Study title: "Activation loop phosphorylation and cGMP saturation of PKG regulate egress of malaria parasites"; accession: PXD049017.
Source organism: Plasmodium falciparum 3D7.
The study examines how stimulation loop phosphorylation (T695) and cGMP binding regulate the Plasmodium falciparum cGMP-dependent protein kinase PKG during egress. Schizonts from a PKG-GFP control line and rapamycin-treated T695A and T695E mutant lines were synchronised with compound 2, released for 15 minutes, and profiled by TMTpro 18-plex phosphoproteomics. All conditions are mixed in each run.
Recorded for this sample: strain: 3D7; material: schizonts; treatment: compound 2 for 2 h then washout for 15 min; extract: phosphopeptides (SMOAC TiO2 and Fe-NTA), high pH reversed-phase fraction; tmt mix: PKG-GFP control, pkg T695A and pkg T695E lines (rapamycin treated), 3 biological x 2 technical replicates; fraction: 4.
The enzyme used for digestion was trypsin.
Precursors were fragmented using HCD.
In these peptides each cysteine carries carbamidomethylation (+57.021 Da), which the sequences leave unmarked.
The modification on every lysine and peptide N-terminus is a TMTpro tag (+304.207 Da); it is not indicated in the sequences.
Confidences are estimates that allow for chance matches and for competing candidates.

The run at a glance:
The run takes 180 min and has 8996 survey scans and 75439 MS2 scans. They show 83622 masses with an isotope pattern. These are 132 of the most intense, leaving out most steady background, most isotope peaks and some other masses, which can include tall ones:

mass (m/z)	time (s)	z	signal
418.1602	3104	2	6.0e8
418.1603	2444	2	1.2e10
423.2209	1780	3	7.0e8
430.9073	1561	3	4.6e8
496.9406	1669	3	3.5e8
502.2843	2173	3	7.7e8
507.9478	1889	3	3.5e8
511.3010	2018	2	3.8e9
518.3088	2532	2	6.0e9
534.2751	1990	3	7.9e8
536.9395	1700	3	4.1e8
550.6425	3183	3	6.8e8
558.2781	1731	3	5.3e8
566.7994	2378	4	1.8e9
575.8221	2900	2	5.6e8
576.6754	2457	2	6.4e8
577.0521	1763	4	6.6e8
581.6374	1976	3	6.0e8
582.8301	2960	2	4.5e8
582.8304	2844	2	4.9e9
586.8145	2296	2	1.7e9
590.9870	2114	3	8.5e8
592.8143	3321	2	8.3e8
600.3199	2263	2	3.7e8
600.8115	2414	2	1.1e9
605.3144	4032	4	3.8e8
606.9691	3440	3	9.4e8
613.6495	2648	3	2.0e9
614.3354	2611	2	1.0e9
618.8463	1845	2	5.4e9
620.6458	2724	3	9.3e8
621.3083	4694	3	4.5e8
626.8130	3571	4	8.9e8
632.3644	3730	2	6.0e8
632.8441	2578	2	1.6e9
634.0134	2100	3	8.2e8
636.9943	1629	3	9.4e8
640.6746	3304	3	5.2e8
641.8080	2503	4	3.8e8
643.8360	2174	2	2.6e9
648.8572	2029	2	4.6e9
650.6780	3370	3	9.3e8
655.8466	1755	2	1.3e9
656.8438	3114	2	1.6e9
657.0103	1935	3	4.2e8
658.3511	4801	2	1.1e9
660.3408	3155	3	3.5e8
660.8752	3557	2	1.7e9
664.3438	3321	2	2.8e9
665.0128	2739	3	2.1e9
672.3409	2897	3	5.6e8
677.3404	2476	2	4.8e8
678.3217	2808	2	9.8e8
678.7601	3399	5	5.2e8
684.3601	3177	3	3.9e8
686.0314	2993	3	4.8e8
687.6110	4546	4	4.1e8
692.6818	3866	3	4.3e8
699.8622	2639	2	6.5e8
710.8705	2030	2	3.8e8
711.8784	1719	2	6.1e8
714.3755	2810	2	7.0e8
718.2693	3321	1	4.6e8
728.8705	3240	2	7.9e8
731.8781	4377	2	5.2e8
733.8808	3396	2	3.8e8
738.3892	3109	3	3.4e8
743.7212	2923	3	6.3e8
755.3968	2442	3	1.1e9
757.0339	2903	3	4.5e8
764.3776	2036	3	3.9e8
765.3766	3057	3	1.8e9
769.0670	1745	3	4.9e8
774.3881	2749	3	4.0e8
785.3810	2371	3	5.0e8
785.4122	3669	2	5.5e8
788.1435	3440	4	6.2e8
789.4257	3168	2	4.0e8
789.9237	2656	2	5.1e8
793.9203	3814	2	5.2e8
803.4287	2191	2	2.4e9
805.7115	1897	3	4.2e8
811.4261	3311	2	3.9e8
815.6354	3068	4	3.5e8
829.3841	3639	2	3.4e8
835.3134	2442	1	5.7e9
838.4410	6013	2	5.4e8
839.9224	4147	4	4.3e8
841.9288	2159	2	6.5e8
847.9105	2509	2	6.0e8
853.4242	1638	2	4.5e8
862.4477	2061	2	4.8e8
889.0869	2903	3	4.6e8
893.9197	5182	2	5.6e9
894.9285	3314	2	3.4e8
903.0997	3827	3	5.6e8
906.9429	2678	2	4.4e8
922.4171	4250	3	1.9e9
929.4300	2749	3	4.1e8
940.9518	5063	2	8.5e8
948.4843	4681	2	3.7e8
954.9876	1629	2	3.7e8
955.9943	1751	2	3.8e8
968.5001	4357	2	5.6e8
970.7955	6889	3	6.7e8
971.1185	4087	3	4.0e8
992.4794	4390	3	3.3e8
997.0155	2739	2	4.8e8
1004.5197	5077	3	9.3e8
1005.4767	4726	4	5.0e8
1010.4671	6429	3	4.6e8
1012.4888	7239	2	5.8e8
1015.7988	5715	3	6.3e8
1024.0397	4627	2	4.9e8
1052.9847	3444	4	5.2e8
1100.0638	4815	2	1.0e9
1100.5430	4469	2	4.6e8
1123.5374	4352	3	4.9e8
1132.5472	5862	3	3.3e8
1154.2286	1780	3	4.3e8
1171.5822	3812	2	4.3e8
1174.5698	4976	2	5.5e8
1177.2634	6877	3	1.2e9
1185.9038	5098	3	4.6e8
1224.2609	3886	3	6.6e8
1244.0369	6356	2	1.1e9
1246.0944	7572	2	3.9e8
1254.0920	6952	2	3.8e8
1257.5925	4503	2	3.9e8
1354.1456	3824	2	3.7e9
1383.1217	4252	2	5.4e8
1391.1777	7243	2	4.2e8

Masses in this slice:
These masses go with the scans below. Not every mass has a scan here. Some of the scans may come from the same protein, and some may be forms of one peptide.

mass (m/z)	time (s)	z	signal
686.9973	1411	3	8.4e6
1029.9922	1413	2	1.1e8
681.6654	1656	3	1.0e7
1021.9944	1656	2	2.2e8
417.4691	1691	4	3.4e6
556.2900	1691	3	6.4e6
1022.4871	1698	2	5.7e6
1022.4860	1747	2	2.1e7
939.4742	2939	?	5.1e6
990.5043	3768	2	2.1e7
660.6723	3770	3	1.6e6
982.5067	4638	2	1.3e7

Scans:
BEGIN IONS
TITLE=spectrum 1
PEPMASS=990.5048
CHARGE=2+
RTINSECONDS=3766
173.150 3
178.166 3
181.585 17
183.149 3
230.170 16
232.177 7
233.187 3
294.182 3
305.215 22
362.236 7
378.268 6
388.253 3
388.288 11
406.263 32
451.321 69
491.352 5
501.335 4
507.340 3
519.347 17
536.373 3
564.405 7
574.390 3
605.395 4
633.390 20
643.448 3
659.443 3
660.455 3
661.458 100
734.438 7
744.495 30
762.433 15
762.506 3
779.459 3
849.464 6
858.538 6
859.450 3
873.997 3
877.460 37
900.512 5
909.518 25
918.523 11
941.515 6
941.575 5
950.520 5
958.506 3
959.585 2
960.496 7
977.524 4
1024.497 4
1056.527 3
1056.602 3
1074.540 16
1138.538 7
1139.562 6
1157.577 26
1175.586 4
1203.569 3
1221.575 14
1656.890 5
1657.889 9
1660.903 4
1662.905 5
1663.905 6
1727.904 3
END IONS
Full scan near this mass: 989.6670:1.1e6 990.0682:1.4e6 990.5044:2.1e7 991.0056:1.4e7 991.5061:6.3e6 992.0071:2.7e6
Assignment: TLNEDM[Oxidation]NT[Phospho]PIK [very high]
Source protein: Exonuclease 1 (PF3D7_0725000, Q8IBK1)
Assignments: 305.215 whole tag | 378.268 a1+ | 406.263 b1+ | 451.321 y1+ | 491.352 a2+ | 501.335 b2-H2O+ | 519.347 b2+ | 564.405 y2+ | 605.395 a3+ | 633.390 b3+ | 643.448 y3-H2O+ | 661.458 y3+ | 734.438 a4+ | 744.495 y4-H3PO4+ | 762.433 b4+ | 849.464 a5+ | 858.538 y5-H3PO4+ | 859.450 b5-H2O+ | 877.460 b5+ | 941.515 precursor-H3PO4++ | 958.506 precursor-CH4SO++ | 960.496 b6-CH4SO+ | 1024.497 b6+ | 1074.540 b7-CH4SO+ | 1138.538 b7+ | 1221.575 b8-H3PO4+

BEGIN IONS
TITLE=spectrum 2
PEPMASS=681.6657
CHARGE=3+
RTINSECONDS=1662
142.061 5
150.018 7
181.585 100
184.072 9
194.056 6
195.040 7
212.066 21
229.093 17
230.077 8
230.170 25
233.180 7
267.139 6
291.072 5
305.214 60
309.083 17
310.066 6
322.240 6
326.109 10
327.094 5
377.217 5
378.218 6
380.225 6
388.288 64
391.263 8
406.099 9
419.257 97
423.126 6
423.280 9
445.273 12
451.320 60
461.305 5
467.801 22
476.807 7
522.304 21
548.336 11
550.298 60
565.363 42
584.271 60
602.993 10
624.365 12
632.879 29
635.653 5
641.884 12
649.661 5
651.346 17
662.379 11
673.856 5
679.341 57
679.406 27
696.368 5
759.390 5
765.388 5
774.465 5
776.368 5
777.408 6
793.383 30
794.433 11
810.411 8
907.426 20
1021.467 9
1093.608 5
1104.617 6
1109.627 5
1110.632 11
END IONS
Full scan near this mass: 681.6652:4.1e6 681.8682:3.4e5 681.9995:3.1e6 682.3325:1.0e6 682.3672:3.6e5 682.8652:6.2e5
Assignment: NMENNNNNDNNK [very high]
Source protein: 26S protease regulatory subunit 8, putative (PF3D7_1248900, Q8I4U5)
Assignments: 229.093 internal NN | 230.077 internal ND | 305.214 whole tag | 391.263 a1+ | 419.257 b1+ | 451.320 y1+ | 522.304 a2+ | 548.336 y2-NH3+ | 550.298 b2+ | 565.363 y2+ | 651.346 a3+ | 662.379 y3-NH3+ | 679.341 b3+ | 679.406 y3+ | 765.388 a4+ | 777.408 y4-NH3+ | 793.383 b4+ | 794.433 y4+ | 907.426 b5+ | 1021.467 b6+

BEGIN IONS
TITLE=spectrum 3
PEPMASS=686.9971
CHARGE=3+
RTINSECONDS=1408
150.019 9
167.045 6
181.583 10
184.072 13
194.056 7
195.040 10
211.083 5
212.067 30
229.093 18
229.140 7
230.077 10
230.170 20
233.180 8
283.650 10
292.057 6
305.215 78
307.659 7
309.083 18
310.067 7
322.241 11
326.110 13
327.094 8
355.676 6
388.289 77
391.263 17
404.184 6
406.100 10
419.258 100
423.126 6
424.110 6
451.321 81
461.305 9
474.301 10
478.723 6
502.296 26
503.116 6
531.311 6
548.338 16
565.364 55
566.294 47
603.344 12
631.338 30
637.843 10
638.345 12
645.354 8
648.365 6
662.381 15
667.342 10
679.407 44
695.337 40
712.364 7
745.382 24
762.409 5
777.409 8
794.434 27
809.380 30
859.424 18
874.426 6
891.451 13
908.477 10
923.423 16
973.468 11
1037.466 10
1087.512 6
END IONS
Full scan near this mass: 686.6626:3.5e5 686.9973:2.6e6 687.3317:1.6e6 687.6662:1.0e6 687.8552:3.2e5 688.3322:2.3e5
Against scan 2, the neutral mass is about 15.99 Da heavier. Recurring here: that scan's b1+, y1+, y2+, y3+ and y4+. Moved by the same mass: scan 2's b2+ to 566.294, b3+ to 695.337, b4+ to 809.380, b5+ to 923.423, b6+ to 1037.466.
Assignment: NM[Oxidation]ENNNNNDNNK [very high]
Source protein: 26S protease regulatory subunit 8, putative (PF3D7_1248900, Q8I4U5)
Assignments: 229.093 internal NN | 230.077 internal ND | 305.215 whole tag | 391.263 a1+ | 419.258 b1+ | 451.321 y1+ | 502.296 b2-CH4SO+ | 548.338 y2-NH3+ | 565.364 y2+ | 566.294 b2+ | 631.338 b3-CH4SO+ | 662.381 y3-NH3+ | 667.342 a3+ | 679.407 y3+ | 695.337 b3+ | 745.382 b4-CH4SO+ | 777.409 y4-NH3+ | 794.434 y4+ | 809.380 b4+ | 859.424 b5-CH4SO+ | 891.451 y5-NH3+ | 908.477 y5+ | 923.423 b5+ | 973.468 b6-CH4SO+ | 1037.466 b6+ | 1087.512 b7-CH4SO+

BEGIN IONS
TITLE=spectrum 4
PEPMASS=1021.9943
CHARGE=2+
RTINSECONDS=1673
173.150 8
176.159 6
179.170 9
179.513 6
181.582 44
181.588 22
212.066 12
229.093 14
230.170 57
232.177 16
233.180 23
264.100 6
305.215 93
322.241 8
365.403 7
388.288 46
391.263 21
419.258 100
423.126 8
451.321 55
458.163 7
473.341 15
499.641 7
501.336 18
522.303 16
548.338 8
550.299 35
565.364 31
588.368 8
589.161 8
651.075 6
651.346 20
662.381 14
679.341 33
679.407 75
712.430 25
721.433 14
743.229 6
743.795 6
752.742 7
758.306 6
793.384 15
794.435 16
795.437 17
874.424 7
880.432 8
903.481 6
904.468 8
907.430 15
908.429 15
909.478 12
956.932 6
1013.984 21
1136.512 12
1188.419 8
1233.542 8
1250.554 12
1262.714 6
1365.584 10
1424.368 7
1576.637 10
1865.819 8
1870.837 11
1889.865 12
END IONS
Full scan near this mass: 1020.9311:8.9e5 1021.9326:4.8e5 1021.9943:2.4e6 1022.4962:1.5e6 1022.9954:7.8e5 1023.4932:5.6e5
The same neutral mass as scan 2, in a different charge state and at about the same time. The peaks in common include that scan's b2+, b3+, b4+, b5+, y1+, y2+, y3+ and y4+.
Assignment: NMENNNNNDNNK [very high]
Source protein: 26S protease regulatory subunit 8, putative (PF3D7_1248900, Q8I4U5)
Assignments: 305.215 whole tag | 391.263 a1+ | 419.258 b1+ | 451.321 y1+ | 458.163 internal NNND | 522.303 a2+ | 548.338 y2-NH3+ | 550.299 b2+ | 565.364 y2+ | 651.346 a3+ | 662.381 y3-NH3+ | 679.341 b3+ | 679.407 y3+ | 793.384 b4+ | 794.435 y4+ | 907.430 b5+ | 908.429 b5+ isotope

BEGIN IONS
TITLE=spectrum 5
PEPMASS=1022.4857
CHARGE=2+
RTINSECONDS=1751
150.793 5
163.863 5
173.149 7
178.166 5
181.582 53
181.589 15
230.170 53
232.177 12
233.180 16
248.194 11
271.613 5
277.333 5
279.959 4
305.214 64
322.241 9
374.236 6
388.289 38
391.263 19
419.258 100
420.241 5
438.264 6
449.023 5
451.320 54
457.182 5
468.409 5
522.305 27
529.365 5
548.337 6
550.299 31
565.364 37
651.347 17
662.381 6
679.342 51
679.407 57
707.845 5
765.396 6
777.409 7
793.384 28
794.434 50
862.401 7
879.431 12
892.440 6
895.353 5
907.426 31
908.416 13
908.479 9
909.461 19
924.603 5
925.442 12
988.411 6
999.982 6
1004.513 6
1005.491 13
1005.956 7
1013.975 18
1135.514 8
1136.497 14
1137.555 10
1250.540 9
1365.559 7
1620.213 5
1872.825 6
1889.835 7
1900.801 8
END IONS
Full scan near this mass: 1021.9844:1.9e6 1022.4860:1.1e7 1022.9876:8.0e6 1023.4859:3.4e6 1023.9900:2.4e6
Against scan 2, the neutral mass is about 0.98 Da heavier. The peaks in common include that scan's b2+, b3+, b4+, b5+, y1+, y2+, y3+ and y4+.
Assignment: NMENNNNN[Deamidated]DNNK [moderate]; alternatively NMENNN[Deamidated]NNDNNK [very low]; alternatively NMENNNN[Deamidated]NDNNK [very low]
Positional isomers that this scan does not fully resolve.
Source protein: 26S protease regulatory subunit 8, putative (PF3D7_1248900, Q8I4U5)
Assignments (top candidate): 305.214 whole tag | 391.263 a1+ | 419.258 b1+ | 451.320 y1+ | 457.182 internal NNNN | 522.305 a2+ | 548.337 y2-NH3+ | 550.299 b2+ | 565.364 y2+ | 651.347 a3+ | 662.381 y3-NH3+ | 679.342 b3+ | 679.407 y3+ | 777.409 y4-NH3+ | 793.384 b4+ | 794.434 y4+ | 879.431 a5+ | 892.440 y5-NH3+ | 907.426 b5+ | 909.461 y5+ | 1005.491 y6-H2O+ | 1013.975 precursor-NH3++ | 1135.514 b7+ | 1137.555 y7+ | 1250.540 b8+ | 1365.559 b9+

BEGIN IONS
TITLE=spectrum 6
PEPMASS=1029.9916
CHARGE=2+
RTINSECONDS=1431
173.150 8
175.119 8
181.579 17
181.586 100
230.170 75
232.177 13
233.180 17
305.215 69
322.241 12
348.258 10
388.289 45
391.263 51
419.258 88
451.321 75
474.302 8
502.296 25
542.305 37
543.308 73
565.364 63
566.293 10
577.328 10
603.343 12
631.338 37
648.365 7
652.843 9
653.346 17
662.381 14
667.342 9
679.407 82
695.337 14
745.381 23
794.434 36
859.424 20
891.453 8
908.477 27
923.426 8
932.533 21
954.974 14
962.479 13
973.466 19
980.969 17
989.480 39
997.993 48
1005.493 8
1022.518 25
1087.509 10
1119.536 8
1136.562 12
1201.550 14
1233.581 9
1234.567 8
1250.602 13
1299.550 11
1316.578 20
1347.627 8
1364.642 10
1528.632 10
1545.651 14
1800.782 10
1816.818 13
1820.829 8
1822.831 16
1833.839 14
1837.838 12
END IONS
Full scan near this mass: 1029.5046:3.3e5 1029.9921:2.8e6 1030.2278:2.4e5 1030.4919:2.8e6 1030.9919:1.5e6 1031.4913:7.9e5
Same neutral mass as scan 3, in a different charge state and at about the same time. Recurring here: scan 3's b2+, b3+, b5+, y1+, y2+, y3+, y4+ and y5+.
Assignment: NM[Oxidation]ENNNNNDNNK [very high]
Source protein: 26S protease regulatory subunit 8, putative (PF3D7_1248900, Q8I4U5)
Assignments: 305.215 whole tag | 391.263 a1+ | 419.258 b1+ | 451.321 y1+ | 502.296 b2-CH4SO+ | 565.364 y2+ | 566.293 b2+ | 631.338 b3-CH4SO+ | 662.381 y3-NH3+ | 667.342 a3+ | 679.407 y3+ | 695.337 b3+ | 745.381 b4-CH4SO+ | 794.434 y4+ | 859.424 b5-CH4SO+ | 891.453 y5-NH3+ | 908.477 y5+ | 923.426 b5+ | 973.466 b6-CH4SO+ | 997.993 precursor-CH4SO++ | 1005.493 y6-NH3+ | 1022.518 y6+ | 1087.509 b7-CH4SO+ | 1119.536 y7-NH3+ | 1136.562 y7+ | 1201.550 b8-CH4SO+ | 1233.581 y8-NH3+ | 1250.602 y8+ | 1316.578 b9-CH4SO+ | 1347.627 y9-NH3+ | 1364.642 y9+

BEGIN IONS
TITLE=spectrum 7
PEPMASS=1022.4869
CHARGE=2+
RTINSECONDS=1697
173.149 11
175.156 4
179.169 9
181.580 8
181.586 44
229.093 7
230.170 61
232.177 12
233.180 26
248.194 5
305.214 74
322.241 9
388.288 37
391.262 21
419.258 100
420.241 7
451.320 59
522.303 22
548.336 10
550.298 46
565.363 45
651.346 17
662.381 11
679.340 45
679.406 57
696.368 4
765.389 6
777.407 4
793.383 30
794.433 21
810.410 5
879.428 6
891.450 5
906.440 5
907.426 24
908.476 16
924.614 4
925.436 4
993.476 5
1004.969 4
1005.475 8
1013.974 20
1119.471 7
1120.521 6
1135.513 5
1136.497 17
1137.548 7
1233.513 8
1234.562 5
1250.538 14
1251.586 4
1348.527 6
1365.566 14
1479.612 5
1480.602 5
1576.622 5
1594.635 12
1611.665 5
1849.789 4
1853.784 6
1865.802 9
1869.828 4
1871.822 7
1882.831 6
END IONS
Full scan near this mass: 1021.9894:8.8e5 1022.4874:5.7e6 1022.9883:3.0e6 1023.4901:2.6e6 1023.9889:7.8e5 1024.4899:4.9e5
Relative to scan 2, this peptide measures about 0.98 Da heavier. Recurring here: that scan's b2+, b3+, b4+, b5+, y1+, y2+, y3+ and y4+.
Assignment: NMENNNN[Deamidated]NDNNK [high]; alternatively NMENNN[Deamidated]NNDNNK [very low]
Positional isomers that this scan does not fully resolve.
Source protein: 26S protease regulatory subunit 8, putative (PF3D7_1248900, Q8I4U5)
Assignments (top candidate): 229.093 internal NN | 305.214 whole tag | 391.262 a1+ | 419.258 b1+ | 451.320 y1+ | 522.303 a2+ | 548.336 y2-NH3+ | 550.298 b2+ | 565.363 y2+ | 651.346 a3+ | 662.381 y3-NH3+ | 679.340 b3+ | 679.406 y3+ | 765.389 a4+ | 777.407 y4-NH3+ | 793.383 b4+ | 794.433 y4+ | 879.428 a5+ | 891.450 y5-NH3+ | 907.426 b5+ | 908.476 y5+ | 1013.974 precursor-NH3++ | 1119.471 b7-NH3+ | 1120.521 y7-NH3+ | 1136.497 b7+ | 1137.548 y7+ | 1233.513 b8-NH3+ | 1234.562 y8-NH3+ | 1250.538 b8+ | 1251.586 y8+ | 1365.566 b9+ | 1479.612 b10+ | 1576.622 b11-NH3+

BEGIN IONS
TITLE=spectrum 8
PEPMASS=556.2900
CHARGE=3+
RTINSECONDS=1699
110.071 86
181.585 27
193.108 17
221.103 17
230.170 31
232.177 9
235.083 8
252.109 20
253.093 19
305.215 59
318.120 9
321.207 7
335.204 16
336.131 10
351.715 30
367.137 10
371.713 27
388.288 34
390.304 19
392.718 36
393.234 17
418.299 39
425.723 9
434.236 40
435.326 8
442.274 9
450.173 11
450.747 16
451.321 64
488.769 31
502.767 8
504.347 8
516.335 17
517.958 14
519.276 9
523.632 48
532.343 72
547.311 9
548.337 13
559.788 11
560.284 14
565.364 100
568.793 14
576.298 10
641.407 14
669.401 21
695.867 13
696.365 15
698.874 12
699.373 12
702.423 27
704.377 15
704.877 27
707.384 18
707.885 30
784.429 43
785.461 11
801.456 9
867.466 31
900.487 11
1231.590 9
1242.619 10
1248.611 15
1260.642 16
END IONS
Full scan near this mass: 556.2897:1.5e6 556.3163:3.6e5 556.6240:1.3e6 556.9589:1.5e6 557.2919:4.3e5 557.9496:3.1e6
Assignment: INHDT[Phospho]HNK [very high]
Source protein: Exonuclease 1 (PF3D7_0725000, Q8IBK1)
Assignments: 110.071 immonium H | 252.109 internal NH | 253.093 internal HD | 305.215 whole tag | 335.204 b3++ | 351.715 y3++ | 367.137 internal NHD | 390.304 a1+ | 392.718 b4++ | 393.234 y4-H3PO4++ | 418.299 b1+ | 434.236 b5-H3PO4++ | 450.747 y5-H3PO4++ | 451.321 y1+ | 502.767 b6-H3PO4++ | 504.347 a2+ | 519.276 y6-H3PO4++ | 523.632 precursor-H3PO4+++ | 532.343 b2+ | 548.337 y2-NH3+ | 559.788 b7-H3PO4++ | 560.284 b7-H3PO4++ isotope | 565.364 y2+ | 576.298 y7-H3PO4++ | 641.407 a3+ | 669.401 b3+ | 702.423 y3+ | 784.429 b4+ | 785.461 y4-H3PO4+ | 867.466 b5-H3PO4+ | 900.487 y5-H3PO4+

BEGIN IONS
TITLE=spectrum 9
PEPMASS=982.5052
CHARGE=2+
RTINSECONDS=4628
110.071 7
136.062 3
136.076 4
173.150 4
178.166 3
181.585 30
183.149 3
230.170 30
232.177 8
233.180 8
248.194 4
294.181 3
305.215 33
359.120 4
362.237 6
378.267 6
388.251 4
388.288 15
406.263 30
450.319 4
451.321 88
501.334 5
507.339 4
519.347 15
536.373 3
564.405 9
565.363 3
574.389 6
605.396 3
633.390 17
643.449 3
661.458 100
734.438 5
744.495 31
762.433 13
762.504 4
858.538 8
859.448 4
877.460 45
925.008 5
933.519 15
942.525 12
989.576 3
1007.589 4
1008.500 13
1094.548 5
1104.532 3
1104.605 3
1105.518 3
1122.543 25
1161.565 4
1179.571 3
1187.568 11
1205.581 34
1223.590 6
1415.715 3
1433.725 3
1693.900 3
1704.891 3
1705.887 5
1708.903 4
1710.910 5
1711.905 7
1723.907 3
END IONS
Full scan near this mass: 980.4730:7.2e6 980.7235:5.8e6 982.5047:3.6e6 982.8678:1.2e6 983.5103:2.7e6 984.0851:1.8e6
Compared with scan 1, the neutral mass is about 16.00 Da lighter. Recurring here: scan 1's b1+, b2+, b3+, b4+, b5+, y1+, y2+ and y3+. Shifted by that mass: scan 1's b6+ to 1008.500, b7+ to 1122.543.
Assignment: TLNEDMNT[Phospho]PIK [very high]
Source protein: Exonuclease 1 (PF3D7_0725000, Q8IBK1)
Assignments: 305.215 whole tag | 359.120 internal NED | 378.267 a1+ | 406.263 b1+ | 451.321 y1+ | 501.334 b2-H2O+ | 519.347 b2+ | 564.405 y2+ | 605.396 a3+ | 633.390 b3+ | 643.449 y3-H2O+ | 661.458 y3+ | 734.438 a4+ | 744.495 y4-H3PO4+ | 762.433 b4+ | 858.538 y5-H3PO4+ | 859.448 b5-H2O+ | 877.460 b5+ | 933.519 precursor-H3PO4++ | 989.576 y6-H3PO4+ | 1008.500 b6+ | 1094.548 a7+ | 1104.532 b7-H2O+ | 1104.605 y7-H3PO4+ | 1105.518 b7-NH3+ | 1122.543 b7+ | 1205.581 b8-H3PO4+ | 1415.715 b10-H3PO4+

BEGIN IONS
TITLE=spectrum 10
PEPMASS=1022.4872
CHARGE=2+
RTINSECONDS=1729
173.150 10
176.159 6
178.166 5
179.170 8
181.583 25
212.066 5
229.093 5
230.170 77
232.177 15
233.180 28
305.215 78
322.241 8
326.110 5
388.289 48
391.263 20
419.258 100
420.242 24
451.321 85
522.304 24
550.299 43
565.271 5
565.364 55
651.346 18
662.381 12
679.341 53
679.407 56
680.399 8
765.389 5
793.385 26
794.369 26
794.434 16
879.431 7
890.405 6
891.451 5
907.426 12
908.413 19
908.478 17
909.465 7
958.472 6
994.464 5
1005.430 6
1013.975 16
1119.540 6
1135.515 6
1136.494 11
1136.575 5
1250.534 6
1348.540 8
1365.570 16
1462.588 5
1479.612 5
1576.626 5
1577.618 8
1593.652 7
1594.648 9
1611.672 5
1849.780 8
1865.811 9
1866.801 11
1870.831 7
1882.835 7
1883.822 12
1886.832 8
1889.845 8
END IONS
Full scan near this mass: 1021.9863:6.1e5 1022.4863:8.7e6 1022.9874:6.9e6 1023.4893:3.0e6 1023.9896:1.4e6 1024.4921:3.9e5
The same precursor as scan 7. A modification may sit on another residue here, which would move the fragments between the two sites. The peaks in common include that scan's b8+, b9+, b10+, y1+, y2+, y3+, y4+ and y5+.
Assignment: NMENN[Deamidated]NNNDNNK [moderate]; alternatively NMEN[Deamidated]NNNNDNNK [very low]
Positional isomers that this scan does not fully resolve.
Source protein: 26S protease regulatory subunit 8, putative (PF3D7_1248900, Q8I4U5)
Assignments (top candidate): 229.093 internal NN | 305.215 whole tag | 391.263 a1+ | 419.258 b1+ | 451.321 y1+ | 522.304 a2+ | 550.299 b2+ | 565.364 y2+ | 651.346 a3+ | 662.381 y3-NH3+ | 679.341 b3+ | 679.407 y3+ | 765.389 a4+ | 793.385 b4+ | 794.434 y4+ | 890.405 b5-H2O+ | 891.451 y5-NH3+ | 908.413 b5+ | 908.478 y5+ | 1005.430 b6-NH3+ | 1013.975 precursor-NH3++ | 1119.540 y7-NH3+ | 1136.494 b7+ | 1250.534 b8+ | 1348.540 b9-NH3+ | 1365.570 b9+ | 1462.588 b10-NH3+ | 1479.612 b10+ | 1576.626 b11-NH3+ | 1577.618 b11-NH3+ isotope | 1593.652 b11+ | 1594.648 b11+ isotope

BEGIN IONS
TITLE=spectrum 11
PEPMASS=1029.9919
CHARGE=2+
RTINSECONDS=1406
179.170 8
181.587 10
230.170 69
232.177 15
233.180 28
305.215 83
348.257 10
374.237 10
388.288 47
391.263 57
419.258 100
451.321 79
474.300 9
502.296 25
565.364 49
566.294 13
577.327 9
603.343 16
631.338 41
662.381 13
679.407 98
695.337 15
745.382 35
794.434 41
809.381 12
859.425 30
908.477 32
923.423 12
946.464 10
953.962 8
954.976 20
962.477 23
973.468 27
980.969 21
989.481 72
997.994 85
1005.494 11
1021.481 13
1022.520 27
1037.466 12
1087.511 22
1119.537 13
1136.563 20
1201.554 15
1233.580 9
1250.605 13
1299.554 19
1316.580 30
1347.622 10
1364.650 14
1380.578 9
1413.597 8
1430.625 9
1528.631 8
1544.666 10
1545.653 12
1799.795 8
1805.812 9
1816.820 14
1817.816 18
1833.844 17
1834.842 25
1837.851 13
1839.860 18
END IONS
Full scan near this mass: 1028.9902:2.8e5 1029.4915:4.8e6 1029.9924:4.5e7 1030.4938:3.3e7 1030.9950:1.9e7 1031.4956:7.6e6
The same neutral mass as scan 3, in a different charge state and at about the same time. Shared peaks include that scan's b4+, b5+, b6+, y1+, y2+, y3+, y4+ and y5+.
Assignment: NM[Oxidation]ENNNNNDNNK [very high]
Source protein: 26S protease regulatory subunit 8, putative (PF3D7_1248900, Q8I4U5)
Assignments: 305.215 whole tag | 391.263 a1+ | 419.258 b1+ | 451.321 y1+ | 502.296 b2-CH4SO+ | 565.364 y2+ | 566.294 b2+ | 631.338 b3-CH4SO+ | 662.381 y3-NH3+ | 679.407 y3+ | 695.337 b3+ | 745.382 b4-CH4SO+ | 794.434 y4+ | 809.381 b4+ | 859.425 b5-CH4SO+ | 908.477 y5+ | 923.423 b5+ | 973.468 b6-CH4SO+ | 997.994 precursor-CH4SO++ | 1005.494 y6-NH3+ | 1021.481 precursor-NH3++ | 1022.520 y6+ | 1037.466 b6+ | 1087.511 b7-CH4SO+ | 1119.537 y7-NH3+ | 1136.563 y7+ | 1201.554 b8-CH4SO+ | 1233.580 y8-NH3+ | 1250.605 y8+ | 1316.580 b9-CH4SO+ | 1347.622 y9-NH3+ | 1364.650 y9+ | 1380.578 b9+ | 1430.625 b10-CH4SO+ | 1544.666 b11-CH4SO+

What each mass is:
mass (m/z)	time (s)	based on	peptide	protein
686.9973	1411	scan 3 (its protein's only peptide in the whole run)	NM[Oxidation]ENNNNNDNNK	26S protease regulatory subunit 8, putative (Q8I4U5) (rests on one peptide)
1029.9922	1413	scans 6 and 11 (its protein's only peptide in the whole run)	NM[Oxidation]ENNNNNDNNK	26S protease regulatory subunit 8, putative (Q8I4U5) (rests on one peptide)
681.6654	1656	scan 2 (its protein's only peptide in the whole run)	NMENNNNNDNNK	26S protease regulatory subunit 8, putative (Q8I4U5) (rests on one peptide)
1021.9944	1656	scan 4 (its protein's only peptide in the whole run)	NMENNNNNDNNK	26S protease regulatory subunit 8, putative (Q8I4U5) (rests on one peptide)
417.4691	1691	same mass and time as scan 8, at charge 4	INHDT[Phospho]HNK	Exonuclease 1 (Q8IBK1)
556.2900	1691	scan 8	INHDT[Phospho]HNK	Exonuclease 1 (Q8IBK1)
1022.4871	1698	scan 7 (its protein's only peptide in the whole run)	NMENNNN[Deamidated]NDNNK (site uncertain)	26S protease regulatory subunit 8, putative (Q8I4U5) (rests on one peptide)
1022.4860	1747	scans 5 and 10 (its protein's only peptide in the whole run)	NMENNNNN[Deamidated]DNNK (site uncertain)	26S protease regulatory subunit 8, putative (Q8I4U5) (rests on one peptide)
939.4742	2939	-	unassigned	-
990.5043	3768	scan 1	TLNEDM[Oxidation]NT[Phospho]PIK	Exonuclease 1 (Q8IBK1)
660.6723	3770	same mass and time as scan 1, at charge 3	TLNEDM[Oxidation]NT[Phospho]PIK	Exonuclease 1 (Q8IBK1)
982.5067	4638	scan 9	TLNEDMNT[Phospho]PIK	Exonuclease 1 (Q8IBK1)

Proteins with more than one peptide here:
- Scans 1, 8 and 9: 2 peptides of Exonuclease 1 (PF3D7_0725000, Q8IBK1). These scans cover residues 502-509 and 841-851 of its 1347 residues.